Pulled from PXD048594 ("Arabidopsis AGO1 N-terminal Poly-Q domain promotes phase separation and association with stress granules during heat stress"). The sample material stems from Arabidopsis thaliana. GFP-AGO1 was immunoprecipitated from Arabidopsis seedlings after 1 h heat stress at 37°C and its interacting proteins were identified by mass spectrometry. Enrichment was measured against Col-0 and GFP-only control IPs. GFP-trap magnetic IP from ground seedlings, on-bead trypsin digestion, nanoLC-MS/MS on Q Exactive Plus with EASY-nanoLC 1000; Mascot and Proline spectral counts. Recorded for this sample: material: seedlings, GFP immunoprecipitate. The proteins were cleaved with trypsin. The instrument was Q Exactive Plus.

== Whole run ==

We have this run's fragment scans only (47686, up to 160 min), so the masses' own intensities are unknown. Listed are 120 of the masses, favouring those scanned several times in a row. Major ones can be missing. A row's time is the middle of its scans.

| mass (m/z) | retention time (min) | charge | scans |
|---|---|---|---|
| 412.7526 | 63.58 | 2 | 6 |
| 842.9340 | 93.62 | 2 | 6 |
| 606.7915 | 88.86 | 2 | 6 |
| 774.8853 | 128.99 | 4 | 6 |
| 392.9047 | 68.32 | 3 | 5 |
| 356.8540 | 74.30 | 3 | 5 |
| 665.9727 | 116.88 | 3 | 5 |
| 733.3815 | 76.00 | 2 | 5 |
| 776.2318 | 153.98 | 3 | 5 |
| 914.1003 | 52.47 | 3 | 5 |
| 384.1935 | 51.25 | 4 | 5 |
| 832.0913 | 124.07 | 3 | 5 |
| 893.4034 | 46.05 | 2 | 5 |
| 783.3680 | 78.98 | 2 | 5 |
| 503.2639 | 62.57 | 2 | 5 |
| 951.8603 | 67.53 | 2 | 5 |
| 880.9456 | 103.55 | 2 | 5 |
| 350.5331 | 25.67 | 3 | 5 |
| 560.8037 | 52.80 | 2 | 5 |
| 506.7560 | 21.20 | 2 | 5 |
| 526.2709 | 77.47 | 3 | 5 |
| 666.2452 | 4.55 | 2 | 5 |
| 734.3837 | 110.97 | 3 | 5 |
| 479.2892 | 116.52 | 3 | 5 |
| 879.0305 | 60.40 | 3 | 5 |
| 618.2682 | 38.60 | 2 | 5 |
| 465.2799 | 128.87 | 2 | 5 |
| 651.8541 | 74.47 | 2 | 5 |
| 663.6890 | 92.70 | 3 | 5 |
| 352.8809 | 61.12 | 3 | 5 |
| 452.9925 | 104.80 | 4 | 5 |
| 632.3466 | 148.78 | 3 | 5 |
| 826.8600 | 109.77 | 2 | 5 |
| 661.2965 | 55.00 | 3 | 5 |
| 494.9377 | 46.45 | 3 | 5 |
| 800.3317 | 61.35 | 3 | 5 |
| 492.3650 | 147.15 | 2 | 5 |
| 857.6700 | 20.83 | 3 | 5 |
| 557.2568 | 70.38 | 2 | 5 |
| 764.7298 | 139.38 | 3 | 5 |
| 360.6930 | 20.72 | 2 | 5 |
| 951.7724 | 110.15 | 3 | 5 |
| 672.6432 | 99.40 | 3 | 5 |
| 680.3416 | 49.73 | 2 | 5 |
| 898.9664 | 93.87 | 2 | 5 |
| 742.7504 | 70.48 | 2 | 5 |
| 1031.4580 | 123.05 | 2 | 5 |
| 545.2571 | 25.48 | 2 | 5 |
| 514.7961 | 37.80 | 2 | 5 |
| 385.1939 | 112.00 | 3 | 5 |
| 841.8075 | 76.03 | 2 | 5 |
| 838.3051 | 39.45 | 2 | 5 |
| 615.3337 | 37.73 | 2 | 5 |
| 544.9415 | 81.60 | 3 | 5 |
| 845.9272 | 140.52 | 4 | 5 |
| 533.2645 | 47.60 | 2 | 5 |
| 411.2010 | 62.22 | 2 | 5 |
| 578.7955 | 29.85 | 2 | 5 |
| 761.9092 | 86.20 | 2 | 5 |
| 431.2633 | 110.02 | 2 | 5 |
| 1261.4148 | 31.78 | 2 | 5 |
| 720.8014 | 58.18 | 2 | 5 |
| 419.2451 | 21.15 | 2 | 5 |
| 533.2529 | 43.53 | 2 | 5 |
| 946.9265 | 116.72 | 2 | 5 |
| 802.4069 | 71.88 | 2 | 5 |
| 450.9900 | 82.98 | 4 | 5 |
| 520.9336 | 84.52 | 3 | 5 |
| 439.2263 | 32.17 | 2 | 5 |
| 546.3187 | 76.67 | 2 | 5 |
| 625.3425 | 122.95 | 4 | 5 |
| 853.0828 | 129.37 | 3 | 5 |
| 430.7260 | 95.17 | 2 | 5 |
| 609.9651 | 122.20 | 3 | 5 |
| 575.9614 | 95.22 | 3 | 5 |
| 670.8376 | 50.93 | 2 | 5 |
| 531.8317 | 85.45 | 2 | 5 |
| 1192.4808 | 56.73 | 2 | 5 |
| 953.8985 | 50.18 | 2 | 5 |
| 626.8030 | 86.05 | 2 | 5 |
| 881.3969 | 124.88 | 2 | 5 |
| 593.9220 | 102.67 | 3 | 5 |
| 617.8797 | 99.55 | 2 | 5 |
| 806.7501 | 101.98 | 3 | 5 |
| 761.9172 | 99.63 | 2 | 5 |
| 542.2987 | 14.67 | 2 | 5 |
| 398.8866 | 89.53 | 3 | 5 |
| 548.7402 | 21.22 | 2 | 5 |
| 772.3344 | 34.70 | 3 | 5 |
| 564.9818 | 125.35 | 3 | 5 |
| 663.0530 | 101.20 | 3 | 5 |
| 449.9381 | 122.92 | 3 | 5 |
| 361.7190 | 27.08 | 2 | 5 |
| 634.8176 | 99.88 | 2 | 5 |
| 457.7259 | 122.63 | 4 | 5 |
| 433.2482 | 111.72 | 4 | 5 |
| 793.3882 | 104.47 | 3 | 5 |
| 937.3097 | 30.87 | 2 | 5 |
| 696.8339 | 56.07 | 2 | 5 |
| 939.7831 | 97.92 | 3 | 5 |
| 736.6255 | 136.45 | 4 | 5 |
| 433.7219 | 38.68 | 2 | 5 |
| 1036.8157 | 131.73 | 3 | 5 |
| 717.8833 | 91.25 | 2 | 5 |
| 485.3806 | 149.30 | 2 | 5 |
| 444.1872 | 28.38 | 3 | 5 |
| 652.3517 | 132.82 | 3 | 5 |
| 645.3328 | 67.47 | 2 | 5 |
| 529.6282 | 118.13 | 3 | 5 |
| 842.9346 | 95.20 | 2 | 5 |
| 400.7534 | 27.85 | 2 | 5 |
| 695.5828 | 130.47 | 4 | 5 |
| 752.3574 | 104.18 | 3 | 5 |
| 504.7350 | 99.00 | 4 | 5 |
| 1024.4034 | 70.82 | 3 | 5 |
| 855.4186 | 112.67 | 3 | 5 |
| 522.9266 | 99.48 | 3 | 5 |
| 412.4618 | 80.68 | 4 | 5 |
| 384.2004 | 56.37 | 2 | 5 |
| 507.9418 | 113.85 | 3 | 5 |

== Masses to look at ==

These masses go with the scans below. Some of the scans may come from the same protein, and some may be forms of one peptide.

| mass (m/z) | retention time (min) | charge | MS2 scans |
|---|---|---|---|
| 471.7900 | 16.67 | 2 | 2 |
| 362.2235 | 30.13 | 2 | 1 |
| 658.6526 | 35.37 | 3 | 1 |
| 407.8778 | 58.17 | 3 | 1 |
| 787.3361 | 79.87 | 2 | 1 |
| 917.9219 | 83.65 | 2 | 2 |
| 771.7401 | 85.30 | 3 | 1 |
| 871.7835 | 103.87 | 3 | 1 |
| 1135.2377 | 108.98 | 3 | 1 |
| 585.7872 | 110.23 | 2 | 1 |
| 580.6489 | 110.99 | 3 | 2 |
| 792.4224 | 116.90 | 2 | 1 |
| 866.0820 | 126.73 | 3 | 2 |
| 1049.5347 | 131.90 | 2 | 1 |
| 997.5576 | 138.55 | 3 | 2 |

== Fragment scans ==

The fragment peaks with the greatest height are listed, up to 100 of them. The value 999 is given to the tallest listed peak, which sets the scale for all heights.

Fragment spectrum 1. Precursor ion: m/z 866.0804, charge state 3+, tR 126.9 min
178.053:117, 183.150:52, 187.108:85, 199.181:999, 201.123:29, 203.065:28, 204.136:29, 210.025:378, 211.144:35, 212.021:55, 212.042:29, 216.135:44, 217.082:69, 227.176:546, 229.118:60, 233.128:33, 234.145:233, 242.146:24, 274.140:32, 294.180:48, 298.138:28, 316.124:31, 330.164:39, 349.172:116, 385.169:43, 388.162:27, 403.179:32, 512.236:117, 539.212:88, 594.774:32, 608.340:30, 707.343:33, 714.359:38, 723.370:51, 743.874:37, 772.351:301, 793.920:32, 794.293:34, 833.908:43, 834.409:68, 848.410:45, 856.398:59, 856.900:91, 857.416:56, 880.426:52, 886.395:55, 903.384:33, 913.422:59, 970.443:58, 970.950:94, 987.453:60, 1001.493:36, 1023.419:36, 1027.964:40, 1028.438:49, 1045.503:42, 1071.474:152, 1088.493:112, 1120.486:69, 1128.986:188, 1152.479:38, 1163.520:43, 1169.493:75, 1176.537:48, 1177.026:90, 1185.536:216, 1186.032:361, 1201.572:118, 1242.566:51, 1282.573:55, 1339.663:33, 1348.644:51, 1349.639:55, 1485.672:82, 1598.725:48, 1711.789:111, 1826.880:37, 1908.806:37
Sequence: IIIDSN(deam)NNPEHFLTTNPYYDSK (confidence 75%) / IIIDSNN(deam)NPEHFLTTNPYYDSK (confidence 20%)
The peaks do not settle the modification site.
From: Clathrin heavy chain 1 (CHC1, Q0WNJ6) (or a close relative)
Ion assignments for the first candidate: 199.181 is a2; 201.123 is internal-ID-CO; 203.065 is internal-DS; 216.135 is y2-H2O; 227.176 is b2; 229.118 is internal-ID; 234.145 is y2; 349.172 is y3; 512.236 is y4; 539.212 is internal-PYYD; 772.351 is y6; 856.398 is y14^2; 856.900 is y14^2+i; 886.395 is y7; 913.422 is y15^2; 970.443 is y16^2; 970.950 is y16^2+i; 1027.964 is y17^2; 1071.474 is y18^2; 1088.493 is y9; 1128.986 is y19^2; 1177.026 is y20-NH3^2; 1185.536 is y20^2; 1186.032 is y20^2+i; 1201.572 is y10; 1348.644 is y11; 1349.639 is y11+i; 1711.789 is y14

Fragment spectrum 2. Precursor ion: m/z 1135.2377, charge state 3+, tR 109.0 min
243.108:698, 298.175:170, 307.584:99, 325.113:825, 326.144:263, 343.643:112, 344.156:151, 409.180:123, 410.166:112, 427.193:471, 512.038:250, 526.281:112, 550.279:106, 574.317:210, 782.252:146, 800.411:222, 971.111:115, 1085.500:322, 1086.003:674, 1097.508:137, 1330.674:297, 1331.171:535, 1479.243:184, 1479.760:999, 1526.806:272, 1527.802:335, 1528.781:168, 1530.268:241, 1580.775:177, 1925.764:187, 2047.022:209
Sequence: NQTTPVTPVEAAFSTETTPVTAEKTPEPTQTK selected as M+2 (confidence 60%) / none of these (confidence 40%)
From: SAP domain-containing protein (AXX17_At4g45060, A0A178V0X9), if the peptide is right
Ion assignments: 243.108 is b2; 298.175 is internal-TPV; 326.144 is b3-H2O; 344.156 is b3; 427.193 is b4-H2O; 574.317 is y5; 800.411 is y7; 1330.674 is y12; 1479.243 is y28^2; 1526.806 is y14; 1527.802 is y14+i

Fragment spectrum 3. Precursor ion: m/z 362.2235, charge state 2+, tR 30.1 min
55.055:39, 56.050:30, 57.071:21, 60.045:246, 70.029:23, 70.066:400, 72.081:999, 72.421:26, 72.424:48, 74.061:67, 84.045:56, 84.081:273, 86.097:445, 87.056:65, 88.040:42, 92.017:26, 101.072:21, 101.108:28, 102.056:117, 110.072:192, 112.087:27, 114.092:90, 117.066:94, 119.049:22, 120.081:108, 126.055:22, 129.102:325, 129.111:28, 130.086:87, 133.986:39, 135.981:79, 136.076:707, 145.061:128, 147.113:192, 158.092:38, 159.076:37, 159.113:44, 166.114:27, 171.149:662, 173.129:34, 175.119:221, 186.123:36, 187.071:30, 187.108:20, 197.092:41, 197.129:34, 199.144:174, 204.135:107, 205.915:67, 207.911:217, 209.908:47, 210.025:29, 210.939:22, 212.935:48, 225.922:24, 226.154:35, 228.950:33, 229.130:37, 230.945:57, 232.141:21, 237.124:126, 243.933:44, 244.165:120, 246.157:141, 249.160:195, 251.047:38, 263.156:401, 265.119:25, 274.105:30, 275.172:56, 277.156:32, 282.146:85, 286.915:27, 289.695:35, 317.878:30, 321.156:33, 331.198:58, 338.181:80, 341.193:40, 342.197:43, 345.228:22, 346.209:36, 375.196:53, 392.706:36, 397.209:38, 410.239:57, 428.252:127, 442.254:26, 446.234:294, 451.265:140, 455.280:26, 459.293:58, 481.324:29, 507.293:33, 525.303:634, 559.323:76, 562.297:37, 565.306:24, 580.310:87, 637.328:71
Sequence: VVPPSPK (confidence 98%)
From: SAP domain-containing protein (AXX17_At4g45060, A0A178V0X9)
Ion assignments: 60.045 is imm. S; 70.066 is imm. P; 72.081 is imm. V; 84.081 is imm. K-NH3; 101.108 is imm. K; 129.102 is y1-H2O; 130.086 is y1-NH3; 147.113 is y1; 171.149 is a2; 199.144 is b2; 226.154 is y2-H2O; 244.165 is y2; 263.156 is y5^2; 282.146 is internal-PPS; 331.198 is y3; 410.239 is y4-H2O; 428.252 is y4; 507.293 is y5-H2O; 525.303 is y5; 559.323 is b6-H2O

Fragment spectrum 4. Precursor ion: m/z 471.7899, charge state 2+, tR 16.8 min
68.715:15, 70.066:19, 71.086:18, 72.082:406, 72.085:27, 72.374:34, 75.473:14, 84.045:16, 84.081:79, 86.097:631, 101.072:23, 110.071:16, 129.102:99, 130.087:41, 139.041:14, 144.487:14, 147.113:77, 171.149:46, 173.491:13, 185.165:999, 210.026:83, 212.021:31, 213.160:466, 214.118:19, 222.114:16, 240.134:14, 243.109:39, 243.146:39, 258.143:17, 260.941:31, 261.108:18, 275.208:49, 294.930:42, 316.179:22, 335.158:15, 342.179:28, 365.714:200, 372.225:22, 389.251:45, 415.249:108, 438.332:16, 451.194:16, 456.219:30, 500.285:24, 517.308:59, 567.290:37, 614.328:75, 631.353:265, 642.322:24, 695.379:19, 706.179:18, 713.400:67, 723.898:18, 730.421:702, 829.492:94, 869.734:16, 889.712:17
Sequence: LVVNQNKK (confidence 99%)
From: Clathrin heavy chain 1 (CHC1, Q0WNJ6) (or a close relative)
Ion assignments: 72.082 is imm. V; 84.045 is imm. Q-NH3; 84.081 is imm. K-NH3; 86.097 is imm. L/I; 101.072 is imm. Q; 129.102 is y1-H2O; 130.087 is y1-NH3; 147.113 is y1; 185.165 is a2; 213.160 is b2; 214.118 is internal-VN; 243.109 is internal-NQ; 243.146 is internal-NK; 275.208 is y2; 316.179 is y5^2; 342.179 is internal-VNQ; 365.714 is y6^2; 372.225 is y3-NH3; 389.251 is y3; 415.249 is y7^2; 456.219 is internal-VNQN; 500.285 is y4-NH3; 517.308 is y4; 614.328 is y5-NH3; 631.353 is y5; 713.400 is y6-NH3; 730.421 is y6; 829.492 is y7

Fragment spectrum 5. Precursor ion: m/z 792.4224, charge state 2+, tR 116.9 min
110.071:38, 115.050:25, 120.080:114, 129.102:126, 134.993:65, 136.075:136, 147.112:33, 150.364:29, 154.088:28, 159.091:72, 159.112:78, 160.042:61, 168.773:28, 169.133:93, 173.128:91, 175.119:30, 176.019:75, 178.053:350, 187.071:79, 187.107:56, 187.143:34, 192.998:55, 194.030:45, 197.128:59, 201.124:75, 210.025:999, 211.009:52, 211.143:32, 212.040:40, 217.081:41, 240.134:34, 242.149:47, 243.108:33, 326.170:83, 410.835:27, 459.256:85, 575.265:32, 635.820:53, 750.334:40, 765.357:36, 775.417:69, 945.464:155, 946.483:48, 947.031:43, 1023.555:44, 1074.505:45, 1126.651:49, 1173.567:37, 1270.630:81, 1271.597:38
Sequence: SLLPVEPLVAEC(cam)EK (confidence 90%)
From: Clathrin heavy chain 1 (CHC1, Q0WNJ6)
Ion assignments: 129.102 is y1-H2O; 147.112 is y1; 173.128 is a2; 201.124 is b2; 635.820 is y11^2; 945.464 is y8; 1074.505 is y9; 1173.567 is y10; 1270.630 is y11

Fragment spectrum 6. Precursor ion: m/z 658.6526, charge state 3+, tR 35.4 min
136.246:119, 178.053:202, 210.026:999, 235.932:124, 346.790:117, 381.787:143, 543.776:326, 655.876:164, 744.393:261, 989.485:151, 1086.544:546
Sequence: not identified

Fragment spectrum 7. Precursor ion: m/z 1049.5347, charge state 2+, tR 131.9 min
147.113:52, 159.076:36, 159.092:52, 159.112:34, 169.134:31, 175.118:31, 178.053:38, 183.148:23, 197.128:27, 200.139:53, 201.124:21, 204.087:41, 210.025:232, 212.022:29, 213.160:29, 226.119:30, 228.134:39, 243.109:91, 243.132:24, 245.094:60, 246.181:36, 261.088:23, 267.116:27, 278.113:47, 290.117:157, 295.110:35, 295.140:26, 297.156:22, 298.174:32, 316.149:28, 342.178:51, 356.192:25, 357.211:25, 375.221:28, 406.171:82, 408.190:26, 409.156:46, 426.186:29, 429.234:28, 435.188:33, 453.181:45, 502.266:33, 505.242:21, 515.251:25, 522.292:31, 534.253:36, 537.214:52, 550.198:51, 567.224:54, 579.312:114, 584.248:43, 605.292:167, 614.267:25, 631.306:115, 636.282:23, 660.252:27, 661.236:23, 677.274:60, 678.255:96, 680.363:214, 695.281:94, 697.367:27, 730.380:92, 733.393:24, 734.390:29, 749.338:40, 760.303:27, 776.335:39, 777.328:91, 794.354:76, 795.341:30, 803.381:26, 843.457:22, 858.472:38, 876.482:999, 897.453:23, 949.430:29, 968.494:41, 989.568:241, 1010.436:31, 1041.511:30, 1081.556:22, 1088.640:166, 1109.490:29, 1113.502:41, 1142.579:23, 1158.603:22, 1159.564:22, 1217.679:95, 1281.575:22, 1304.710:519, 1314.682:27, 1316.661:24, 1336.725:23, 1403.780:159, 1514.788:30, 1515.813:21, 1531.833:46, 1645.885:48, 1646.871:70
Sequence: SAMYNQVSEVIPVTGFEVK (confidence 99%)
From: SAP domain-containing protein (AXX17_At4g45060, A0A178V0X9)
Ion assignments: 147.113 is y1; 159.076 is b2; 169.134 is internal-PV-CO; 197.128 is internal-PV; 200.139 is internal-QV-CO; 201.124 is internal-VT; 213.160 is internal-VI; 228.134 is internal-QV; 243.109 is internal-NQ; 246.181 is y2; 267.116 is internal-MY-CO; 278.113 is internal-YN; 290.117 is b3; 295.110 is internal-MY; 298.174 is internal-PVT; 316.149 is internal-VSE; 342.178 is internal-NQV; 357.211 is y3-H2O; 375.221 is y3; 406.171 is internal-YNQ; 409.156 is internal-MYN; 429.234 is internal-SEVI; 435.188 is internal-TGFE; 453.181 is b4; 502.266 is internal-PVTGF; 505.242 is internal-YNQV; 522.292 is y4; 537.214 is internal-MYNQ; 550.198 is b5-NH3; 567.224 is b5; 579.312 is y5; 631.306 is internal-PVTGFE; 677.274 is b6-H2O; 678.255 is b6-NH3; 680.363 is y6; 695.281 is b6; 776.335 is b7-H2O; 777.328 is b7-NH3; 794.354 is b7; 858.472 is y8-H2O; 876.482 is y8; 989.568 is y9; 1010.436 is b9; 1088.640 is y10; 1109.490 is b10; 1217.679 is y11; 1304.710 is y12; 1403.780 is y13; 1531.833 is y14; 1645.885 is y15

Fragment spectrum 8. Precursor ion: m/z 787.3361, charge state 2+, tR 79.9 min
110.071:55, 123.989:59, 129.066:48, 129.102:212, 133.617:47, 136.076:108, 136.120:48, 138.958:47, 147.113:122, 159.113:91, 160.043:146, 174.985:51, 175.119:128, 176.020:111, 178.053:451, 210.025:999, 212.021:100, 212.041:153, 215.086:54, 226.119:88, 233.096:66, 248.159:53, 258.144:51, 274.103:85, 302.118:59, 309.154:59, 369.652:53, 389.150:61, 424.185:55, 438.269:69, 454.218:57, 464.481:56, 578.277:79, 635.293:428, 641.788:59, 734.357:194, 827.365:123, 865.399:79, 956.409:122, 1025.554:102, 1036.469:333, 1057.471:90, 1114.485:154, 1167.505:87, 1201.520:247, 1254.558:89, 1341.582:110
Sequence: MTSSMGNMVGGGTMGR (confidence 99%)
From: NOT2/NOT3/NOT5 C-terminal domain-containing protein (AN1_LOCUS836, A0A654EIE3)
Ion assignments: 175.119 is y1; 215.086 is b2-H2O; 233.096 is b2; 302.118 is b3-H2O; 389.150 is b4-H2O; 578.277 is y6; 635.293 is y7; 734.357 is y8; 865.399 is y9; 1036.469 is y11; 1167.505 is y12; 1254.558 is y13; 1341.582 is y14
Probably mixed in: EGSVSGTESEFSMAR (2+), giving 274.103 is b3; 956.409 is y8; 1114.485 is y10; 1201.520 is y11

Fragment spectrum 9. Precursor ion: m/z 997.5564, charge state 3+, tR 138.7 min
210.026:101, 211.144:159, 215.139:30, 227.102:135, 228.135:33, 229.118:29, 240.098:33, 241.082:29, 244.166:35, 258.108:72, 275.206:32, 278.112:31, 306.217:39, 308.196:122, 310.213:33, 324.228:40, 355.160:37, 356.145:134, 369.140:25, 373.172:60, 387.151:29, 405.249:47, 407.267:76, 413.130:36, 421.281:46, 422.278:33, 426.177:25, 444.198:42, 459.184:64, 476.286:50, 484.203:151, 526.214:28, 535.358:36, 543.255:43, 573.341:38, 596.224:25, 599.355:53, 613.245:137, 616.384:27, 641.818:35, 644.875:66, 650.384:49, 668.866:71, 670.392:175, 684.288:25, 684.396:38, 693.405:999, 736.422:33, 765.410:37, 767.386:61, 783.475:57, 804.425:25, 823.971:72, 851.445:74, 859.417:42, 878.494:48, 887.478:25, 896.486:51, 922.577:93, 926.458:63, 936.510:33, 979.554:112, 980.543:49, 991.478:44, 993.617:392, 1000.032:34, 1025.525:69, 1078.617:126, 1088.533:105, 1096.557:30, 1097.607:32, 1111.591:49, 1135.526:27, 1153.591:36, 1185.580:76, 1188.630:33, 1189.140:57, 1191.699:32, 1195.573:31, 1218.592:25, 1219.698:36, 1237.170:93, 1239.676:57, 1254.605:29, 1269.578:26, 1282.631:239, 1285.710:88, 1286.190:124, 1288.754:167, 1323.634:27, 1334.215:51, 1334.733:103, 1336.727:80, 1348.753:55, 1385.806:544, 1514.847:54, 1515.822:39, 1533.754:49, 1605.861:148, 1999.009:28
Sequence: LPLPPPPPIAPEEQEPPIVTLDDLFKK (confidence 98%)
From: SAP domain-containing protein (AXX17_At4g45060, A0A178V0X9)
Ion assignments: 211.144 is b2; 215.139 is internal-TL; 227.102 is internal-PE; 229.118 is internal-LD; 240.098 is internal-EQ-H2O; 258.108 is internal-EQ; 275.206 is y2; 306.217 is b3-H2O; 308.196 is internal-PLP; 310.213 is internal-PIV; 324.228 is b3; 355.160 is internal-QEP; 356.145 is internal-PEE; 369.140 is internal-EEQ-H2O; 387.151 is internal-EEQ; 405.249 is y3-NH3; 407.267 is internal-PPIV; 421.281 is b4; 422.278 is y3; 476.286 is internal-PPPIA; 484.203 is internal-PEEQ; 535.358 is y4; 573.341 is internal-PPPPIA; 599.355 is internal-PLPPPP; 613.245 is internal-PEEQE; 644.875 is y11^2; 650.384 is y5; 684.396 is y12-H2O^2; 693.405 is y12^2; 765.410 is y6; 878.494 is y7; 922.577 is b9; 979.554 is y8; 993.617 is b10; 1078.617 is y9; 1188.630 is y21^2; 1189.140 is y21^2+i; 1191.699 is y10; 1219.698 is b12; 1237.170 is y22^2; 1285.710 is y23^2; 1288.754 is y11; 1334.215 is y24^2; 1348.753 is b13; 1385.806 is y12; 1514.847 is y13; 1605.861 is b15

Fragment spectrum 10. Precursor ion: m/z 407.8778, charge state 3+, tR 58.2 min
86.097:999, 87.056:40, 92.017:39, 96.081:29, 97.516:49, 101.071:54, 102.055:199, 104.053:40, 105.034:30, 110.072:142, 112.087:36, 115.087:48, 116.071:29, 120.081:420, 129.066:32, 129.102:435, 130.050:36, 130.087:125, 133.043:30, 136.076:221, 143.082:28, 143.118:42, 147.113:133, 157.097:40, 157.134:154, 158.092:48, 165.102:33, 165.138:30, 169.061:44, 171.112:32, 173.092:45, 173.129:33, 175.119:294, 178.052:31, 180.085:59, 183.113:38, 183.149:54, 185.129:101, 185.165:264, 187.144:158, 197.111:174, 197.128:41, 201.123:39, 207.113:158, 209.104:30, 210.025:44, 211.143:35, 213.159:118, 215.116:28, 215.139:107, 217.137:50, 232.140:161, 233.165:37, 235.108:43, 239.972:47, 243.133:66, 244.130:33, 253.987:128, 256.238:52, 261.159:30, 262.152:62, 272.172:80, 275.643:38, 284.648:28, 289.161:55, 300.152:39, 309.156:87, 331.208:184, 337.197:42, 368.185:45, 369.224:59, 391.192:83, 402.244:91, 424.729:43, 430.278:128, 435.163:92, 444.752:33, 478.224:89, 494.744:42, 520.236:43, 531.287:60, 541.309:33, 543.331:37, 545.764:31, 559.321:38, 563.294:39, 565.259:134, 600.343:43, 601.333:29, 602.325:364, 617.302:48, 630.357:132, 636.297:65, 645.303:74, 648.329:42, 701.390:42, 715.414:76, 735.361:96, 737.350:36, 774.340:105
Sequence: IEMLSKEESR (confidence 99%)
From: SAP domain-containing protein (AXX17_At4g45060, A0A178V0X9)
Ion assignments: 86.097 is imm. L/I; 102.055 is imm. E; 104.053 is imm. M; 112.087 is imm. R-NH3; 158.092 is y1-NH3; 175.119 is y1; 215.139 is a2; 243.133 is b2; 262.152 is y2; 368.185 is y6^2; 391.192 is y3; 424.729 is y7^2; 520.236 is y4; 545.764 is y9-H2O^2; 648.329 is y5; 735.361 is y6

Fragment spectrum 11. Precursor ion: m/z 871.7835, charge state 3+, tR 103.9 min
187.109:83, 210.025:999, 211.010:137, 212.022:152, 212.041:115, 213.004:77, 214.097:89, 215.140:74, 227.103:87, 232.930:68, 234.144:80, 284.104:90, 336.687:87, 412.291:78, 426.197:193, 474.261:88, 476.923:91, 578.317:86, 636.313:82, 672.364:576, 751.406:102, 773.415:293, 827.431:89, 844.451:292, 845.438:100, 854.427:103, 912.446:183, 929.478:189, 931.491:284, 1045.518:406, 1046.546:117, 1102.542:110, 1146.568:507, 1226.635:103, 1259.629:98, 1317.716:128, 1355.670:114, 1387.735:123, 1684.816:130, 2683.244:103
Sequence: WNSNSIKVPEAQITNSATPTTTPR (confidence 90%)
From: SAP domain-containing protein (AXX17_At4g45060, A0A178V0X9)
Ion assignments: 215.140 is internal-IT; 227.103 is internal-PE; 284.104 is b2-NH3; 336.687 is y6^2; 426.197 is internal-PEAQ; 474.261 is y4; 672.364 is y6; 773.415 is y7; 827.431 is y8-NH3; 844.451 is y8; 912.446 is b8-NH3; 929.478 is b8; 931.491 is y9; 1045.518 is y10; 1146.568 is y11; 1226.635 is b11; 1387.735 is y13

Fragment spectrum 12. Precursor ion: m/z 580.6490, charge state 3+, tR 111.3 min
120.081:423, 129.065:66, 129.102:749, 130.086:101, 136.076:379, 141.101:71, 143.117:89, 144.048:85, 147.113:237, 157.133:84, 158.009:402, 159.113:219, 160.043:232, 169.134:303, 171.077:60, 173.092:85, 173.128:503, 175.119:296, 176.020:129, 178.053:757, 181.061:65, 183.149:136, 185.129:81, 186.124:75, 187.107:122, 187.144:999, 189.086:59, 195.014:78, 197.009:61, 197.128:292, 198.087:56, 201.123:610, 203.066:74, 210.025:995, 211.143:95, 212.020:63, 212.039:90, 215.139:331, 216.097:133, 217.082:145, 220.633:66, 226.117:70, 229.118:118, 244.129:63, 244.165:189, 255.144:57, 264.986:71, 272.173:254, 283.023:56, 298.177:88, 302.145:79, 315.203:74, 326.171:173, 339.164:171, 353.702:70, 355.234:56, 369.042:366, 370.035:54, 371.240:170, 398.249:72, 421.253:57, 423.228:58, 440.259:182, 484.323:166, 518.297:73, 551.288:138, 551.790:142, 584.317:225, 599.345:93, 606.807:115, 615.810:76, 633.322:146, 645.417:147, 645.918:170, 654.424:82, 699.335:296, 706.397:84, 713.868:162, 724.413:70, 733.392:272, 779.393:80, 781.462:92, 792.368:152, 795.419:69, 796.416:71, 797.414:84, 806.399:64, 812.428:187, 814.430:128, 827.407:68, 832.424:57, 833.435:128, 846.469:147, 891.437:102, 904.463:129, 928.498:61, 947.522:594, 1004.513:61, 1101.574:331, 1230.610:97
Relative to scan 5, the neutral mass is about 156.09 Da heavier. The peaks in common include that scan's b2. Moved by the same mass, divided by the ion's charge: scan 5's y8 to 1101.574 (y9 here), y9 to 1230.610 (y10 here), y11^2 to 713.868 (y12^2 here).
Sequence: SLLPVEPLVAEC(cam)EKR (confidence 99%)
From: Clathrin heavy chain 1 (CHC1, Q0WNJ6)
Ion assignments: 173.128 is a2; 175.119 is y1; 201.123 is b2; 551.288 is y9^2; 551.790 is y9^2+i; 606.807 is y10-H2O^2; 615.810 is y10^2; 713.868 is y12^2; 792.368 is y6; 891.437 is y7; 1004.513 is y8; 1101.574 is y9; 1230.610 is y10
Probably mixed in: TITLSSLMAPK (2+), giving 147.113 is y1; 215.139 is b2; 244.165 is y2; 315.203 is y3; 733.392 is y7; 846.469 is y8; 947.522 is y9

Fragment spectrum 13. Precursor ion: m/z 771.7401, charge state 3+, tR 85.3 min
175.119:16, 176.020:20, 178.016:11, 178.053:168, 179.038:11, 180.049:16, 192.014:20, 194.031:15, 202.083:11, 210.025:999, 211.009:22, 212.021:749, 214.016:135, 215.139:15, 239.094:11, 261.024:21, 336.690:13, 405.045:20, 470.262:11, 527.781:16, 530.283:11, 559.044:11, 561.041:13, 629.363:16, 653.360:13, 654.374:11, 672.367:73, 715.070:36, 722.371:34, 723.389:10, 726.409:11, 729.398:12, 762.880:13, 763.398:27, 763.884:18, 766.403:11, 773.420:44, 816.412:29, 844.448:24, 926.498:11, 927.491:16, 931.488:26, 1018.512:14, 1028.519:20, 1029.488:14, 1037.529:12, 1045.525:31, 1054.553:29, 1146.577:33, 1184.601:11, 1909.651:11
Against scan 11, this peptide measures about 300.13 Da lighter. Recurring here: that scan's y6, y6^2, y7, y8, y9, y10 and y11. Moved by the same mass: that scan's b8 to 629.363 (b6 here), b11 to 926.498 (b9 here).
Sequence: SNSIKVPEAQITNSATPTTTPR (confidence 90%)
From: SAP domain-containing protein (AXX17_At4g45060, A0A178V0X9)
Ion assignments: 175.119 is y1; 202.083 is b2; 336.690 is y6^2; 527.781 is b10^2; 629.363 is b6; 672.367 is y6; 726.409 is b7; 773.420 is y7; 844.448 is y8; 926.498 is b9; 931.488 is y9; 1028.519 is y10-NH3; 1037.529 is b10-NH3; 1045.525 is y10; 1054.553 is b10; 1146.577 is y11

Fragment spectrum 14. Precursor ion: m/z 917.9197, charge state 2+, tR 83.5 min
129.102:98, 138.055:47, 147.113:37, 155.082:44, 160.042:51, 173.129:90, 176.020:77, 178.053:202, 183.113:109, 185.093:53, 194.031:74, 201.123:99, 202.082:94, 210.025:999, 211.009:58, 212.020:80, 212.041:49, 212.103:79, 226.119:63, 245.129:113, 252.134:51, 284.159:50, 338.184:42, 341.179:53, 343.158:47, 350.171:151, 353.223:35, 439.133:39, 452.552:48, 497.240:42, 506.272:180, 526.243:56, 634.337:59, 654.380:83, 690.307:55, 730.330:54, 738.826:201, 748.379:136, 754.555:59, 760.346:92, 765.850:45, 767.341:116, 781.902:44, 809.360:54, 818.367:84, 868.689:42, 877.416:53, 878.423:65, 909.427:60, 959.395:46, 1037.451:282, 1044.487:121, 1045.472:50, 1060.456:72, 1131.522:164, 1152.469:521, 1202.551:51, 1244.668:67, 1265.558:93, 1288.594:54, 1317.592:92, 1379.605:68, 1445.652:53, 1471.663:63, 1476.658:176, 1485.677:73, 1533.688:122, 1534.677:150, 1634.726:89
Sequence: VTTGPNLDC(cam)ENQRPFS (confidence 99%)
From: Glycoside hydrolase family 19 catalytic domain-containing protein (At4g01700, A0A654FL20)
Ion assignments: 155.082 is internal-GP; 173.129 is a2; 183.113 is b2-H2O; 201.123 is b2; 212.103 is internal-PN; 245.129 is internal-PF; 284.159 is b3-H2O; 341.179 is b4-H2O; 350.171 is y3; 506.272 is y4; 634.337 is y5; 690.307 is y11^2; 738.826 is y12^2; 748.379 is y6; 767.341 is y13^2; 809.360 is y14-NH3^2; 877.416 is y7; 1037.451 is y8; 1152.469 is y9; 1265.558 is y10; 1379.605 is y11; 1476.658 is y12; 1485.677 is b13; 1533.688 is y13; 1634.726 is y14
Probably mixed in: SNTSQDASGNIAYGMYR (2+), giving 202.082 is b2; 338.184 is y2; 526.243 is y4; 760.346 is y6; 1131.522 is y10; 1317.592 is y12; 1445.652 is y13

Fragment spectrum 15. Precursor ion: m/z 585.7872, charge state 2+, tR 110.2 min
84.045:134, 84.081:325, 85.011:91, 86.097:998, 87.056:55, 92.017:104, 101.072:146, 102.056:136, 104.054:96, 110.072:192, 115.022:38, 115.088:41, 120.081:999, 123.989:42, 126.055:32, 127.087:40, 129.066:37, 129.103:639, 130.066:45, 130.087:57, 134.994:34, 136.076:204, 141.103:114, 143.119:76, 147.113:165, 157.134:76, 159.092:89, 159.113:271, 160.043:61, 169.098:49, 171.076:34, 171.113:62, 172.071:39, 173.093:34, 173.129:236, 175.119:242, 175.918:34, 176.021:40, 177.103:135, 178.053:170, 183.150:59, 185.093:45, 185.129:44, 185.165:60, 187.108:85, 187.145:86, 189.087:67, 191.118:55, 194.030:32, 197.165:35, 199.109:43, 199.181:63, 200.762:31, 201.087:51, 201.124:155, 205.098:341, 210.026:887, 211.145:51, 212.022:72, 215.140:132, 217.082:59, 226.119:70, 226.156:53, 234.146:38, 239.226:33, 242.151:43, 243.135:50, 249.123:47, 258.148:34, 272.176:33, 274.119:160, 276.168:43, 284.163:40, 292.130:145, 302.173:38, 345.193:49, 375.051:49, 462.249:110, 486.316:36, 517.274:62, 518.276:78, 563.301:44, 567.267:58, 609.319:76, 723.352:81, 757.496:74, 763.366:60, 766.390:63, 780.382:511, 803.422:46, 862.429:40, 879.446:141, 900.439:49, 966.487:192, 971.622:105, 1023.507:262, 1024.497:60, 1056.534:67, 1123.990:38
Sequence: FGSVGNFWTR (confidence 99%)
From: Glycoside hydrolase family 19 catalytic domain-containing protein (At4g01700, A0A654FL20)
Ion assignments: 87.056 is imm. N; 120.081 is imm. F; 159.092 is imm. W; 175.119 is y1; 177.103 is a2; 205.098 is b2; 274.119 is b3-H2O; 276.168 is y2; 292.130 is b3; 462.249 is y3; 609.319 is y4; 723.352 is y5; 763.366 is y6-NH3; 780.382 is y6; 862.429 is y7-NH3; 879.446 is y7; 966.487 is y8; 1023.507 is y9

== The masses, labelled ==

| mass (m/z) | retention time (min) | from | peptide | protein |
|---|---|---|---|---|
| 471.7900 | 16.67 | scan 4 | LVVNQNKK | CHC1 (or a close relative) |
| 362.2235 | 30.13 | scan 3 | VVPPSPK | SAP domain-containing protein (A0A178V0X9) |
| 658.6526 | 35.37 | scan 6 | no label | - |
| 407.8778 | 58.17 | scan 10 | IEMLSKEESR | SAP domain-containing protein (A0A178V0X9) |
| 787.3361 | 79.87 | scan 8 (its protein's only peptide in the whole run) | MTSSMGNMVGGGTMGR | NOT2/NOT3/NOT5 C-terminal domain-containing protein (A0A654EIE3) (rests on one peptide) |
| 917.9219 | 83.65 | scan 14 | VTTGPNLDC(cam)ENQRPFS | Glycoside hydrolase family 19 catalytic domain-containing protein (A0A654FL20) |
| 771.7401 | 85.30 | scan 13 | SNSIKVPEAQITNSATPTTTPR | SAP domain-containing protein (A0A178V0X9) |
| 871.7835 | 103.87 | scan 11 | WNSNSIKVPEAQITNSATPTTTPR | SAP domain-containing protein (A0A178V0X9) |
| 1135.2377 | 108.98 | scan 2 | NQTTPVTPVEAAFSTETTPVTAEKTPEPTQTK selected as M+2 (uncertain) | SAP domain-containing protein (A0A178V0X9), if the peptide is right |
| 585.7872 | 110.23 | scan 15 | FGSVGNFWTR | Glycoside hydrolase family 19 catalytic domain-containing protein (A0A654FL20) |
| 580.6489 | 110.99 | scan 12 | SLLPVEPLVAEC(cam)EKR | CHC1 |
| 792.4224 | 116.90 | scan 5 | SLLPVEPLVAEC(cam)EK | CHC1 |
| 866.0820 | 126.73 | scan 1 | IIIDSN(deam)NNPEHFLTTNPYYDSK (site uncertain) | CHC1 (or a close relative) |
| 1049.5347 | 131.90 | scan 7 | SAMYNQVSEVIPVTGFEVK | SAP domain-containing protein (A0A178V0X9) |
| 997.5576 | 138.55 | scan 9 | LPLPPPPPIAPEEQEPPIVTLDDLFKK | SAP domain-containing protein (A0A178V0X9) |

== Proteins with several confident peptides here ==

- Scans 1, 4, 5 and 12: 4 peptides of Clathrin heavy chain 1 (CHC1, Q0WNJ6). These scans cover residues 451-458, 852-866 and 896-917 of its 1705 residues. 2 of the peptides could also come from a close relative.
- Scans 3, 7, 9, 10, 11 and 13: 6 peptides of SAP domain-containing protein (AXX17_At4g45060, A0A178V0X9). These scans cover residues 208-226, 346-355, 400-423, 447-453 and 582-608 of its 635 residues. Scan 2 may belong here too.
- Scans 14 and 15: 2 peptides of Glycoside hydrolase family 19 catalytic domain-containing protein (At4g01700, A0A654FL20). These scans cover residues 80-89 and 265-280 of its 280 residues.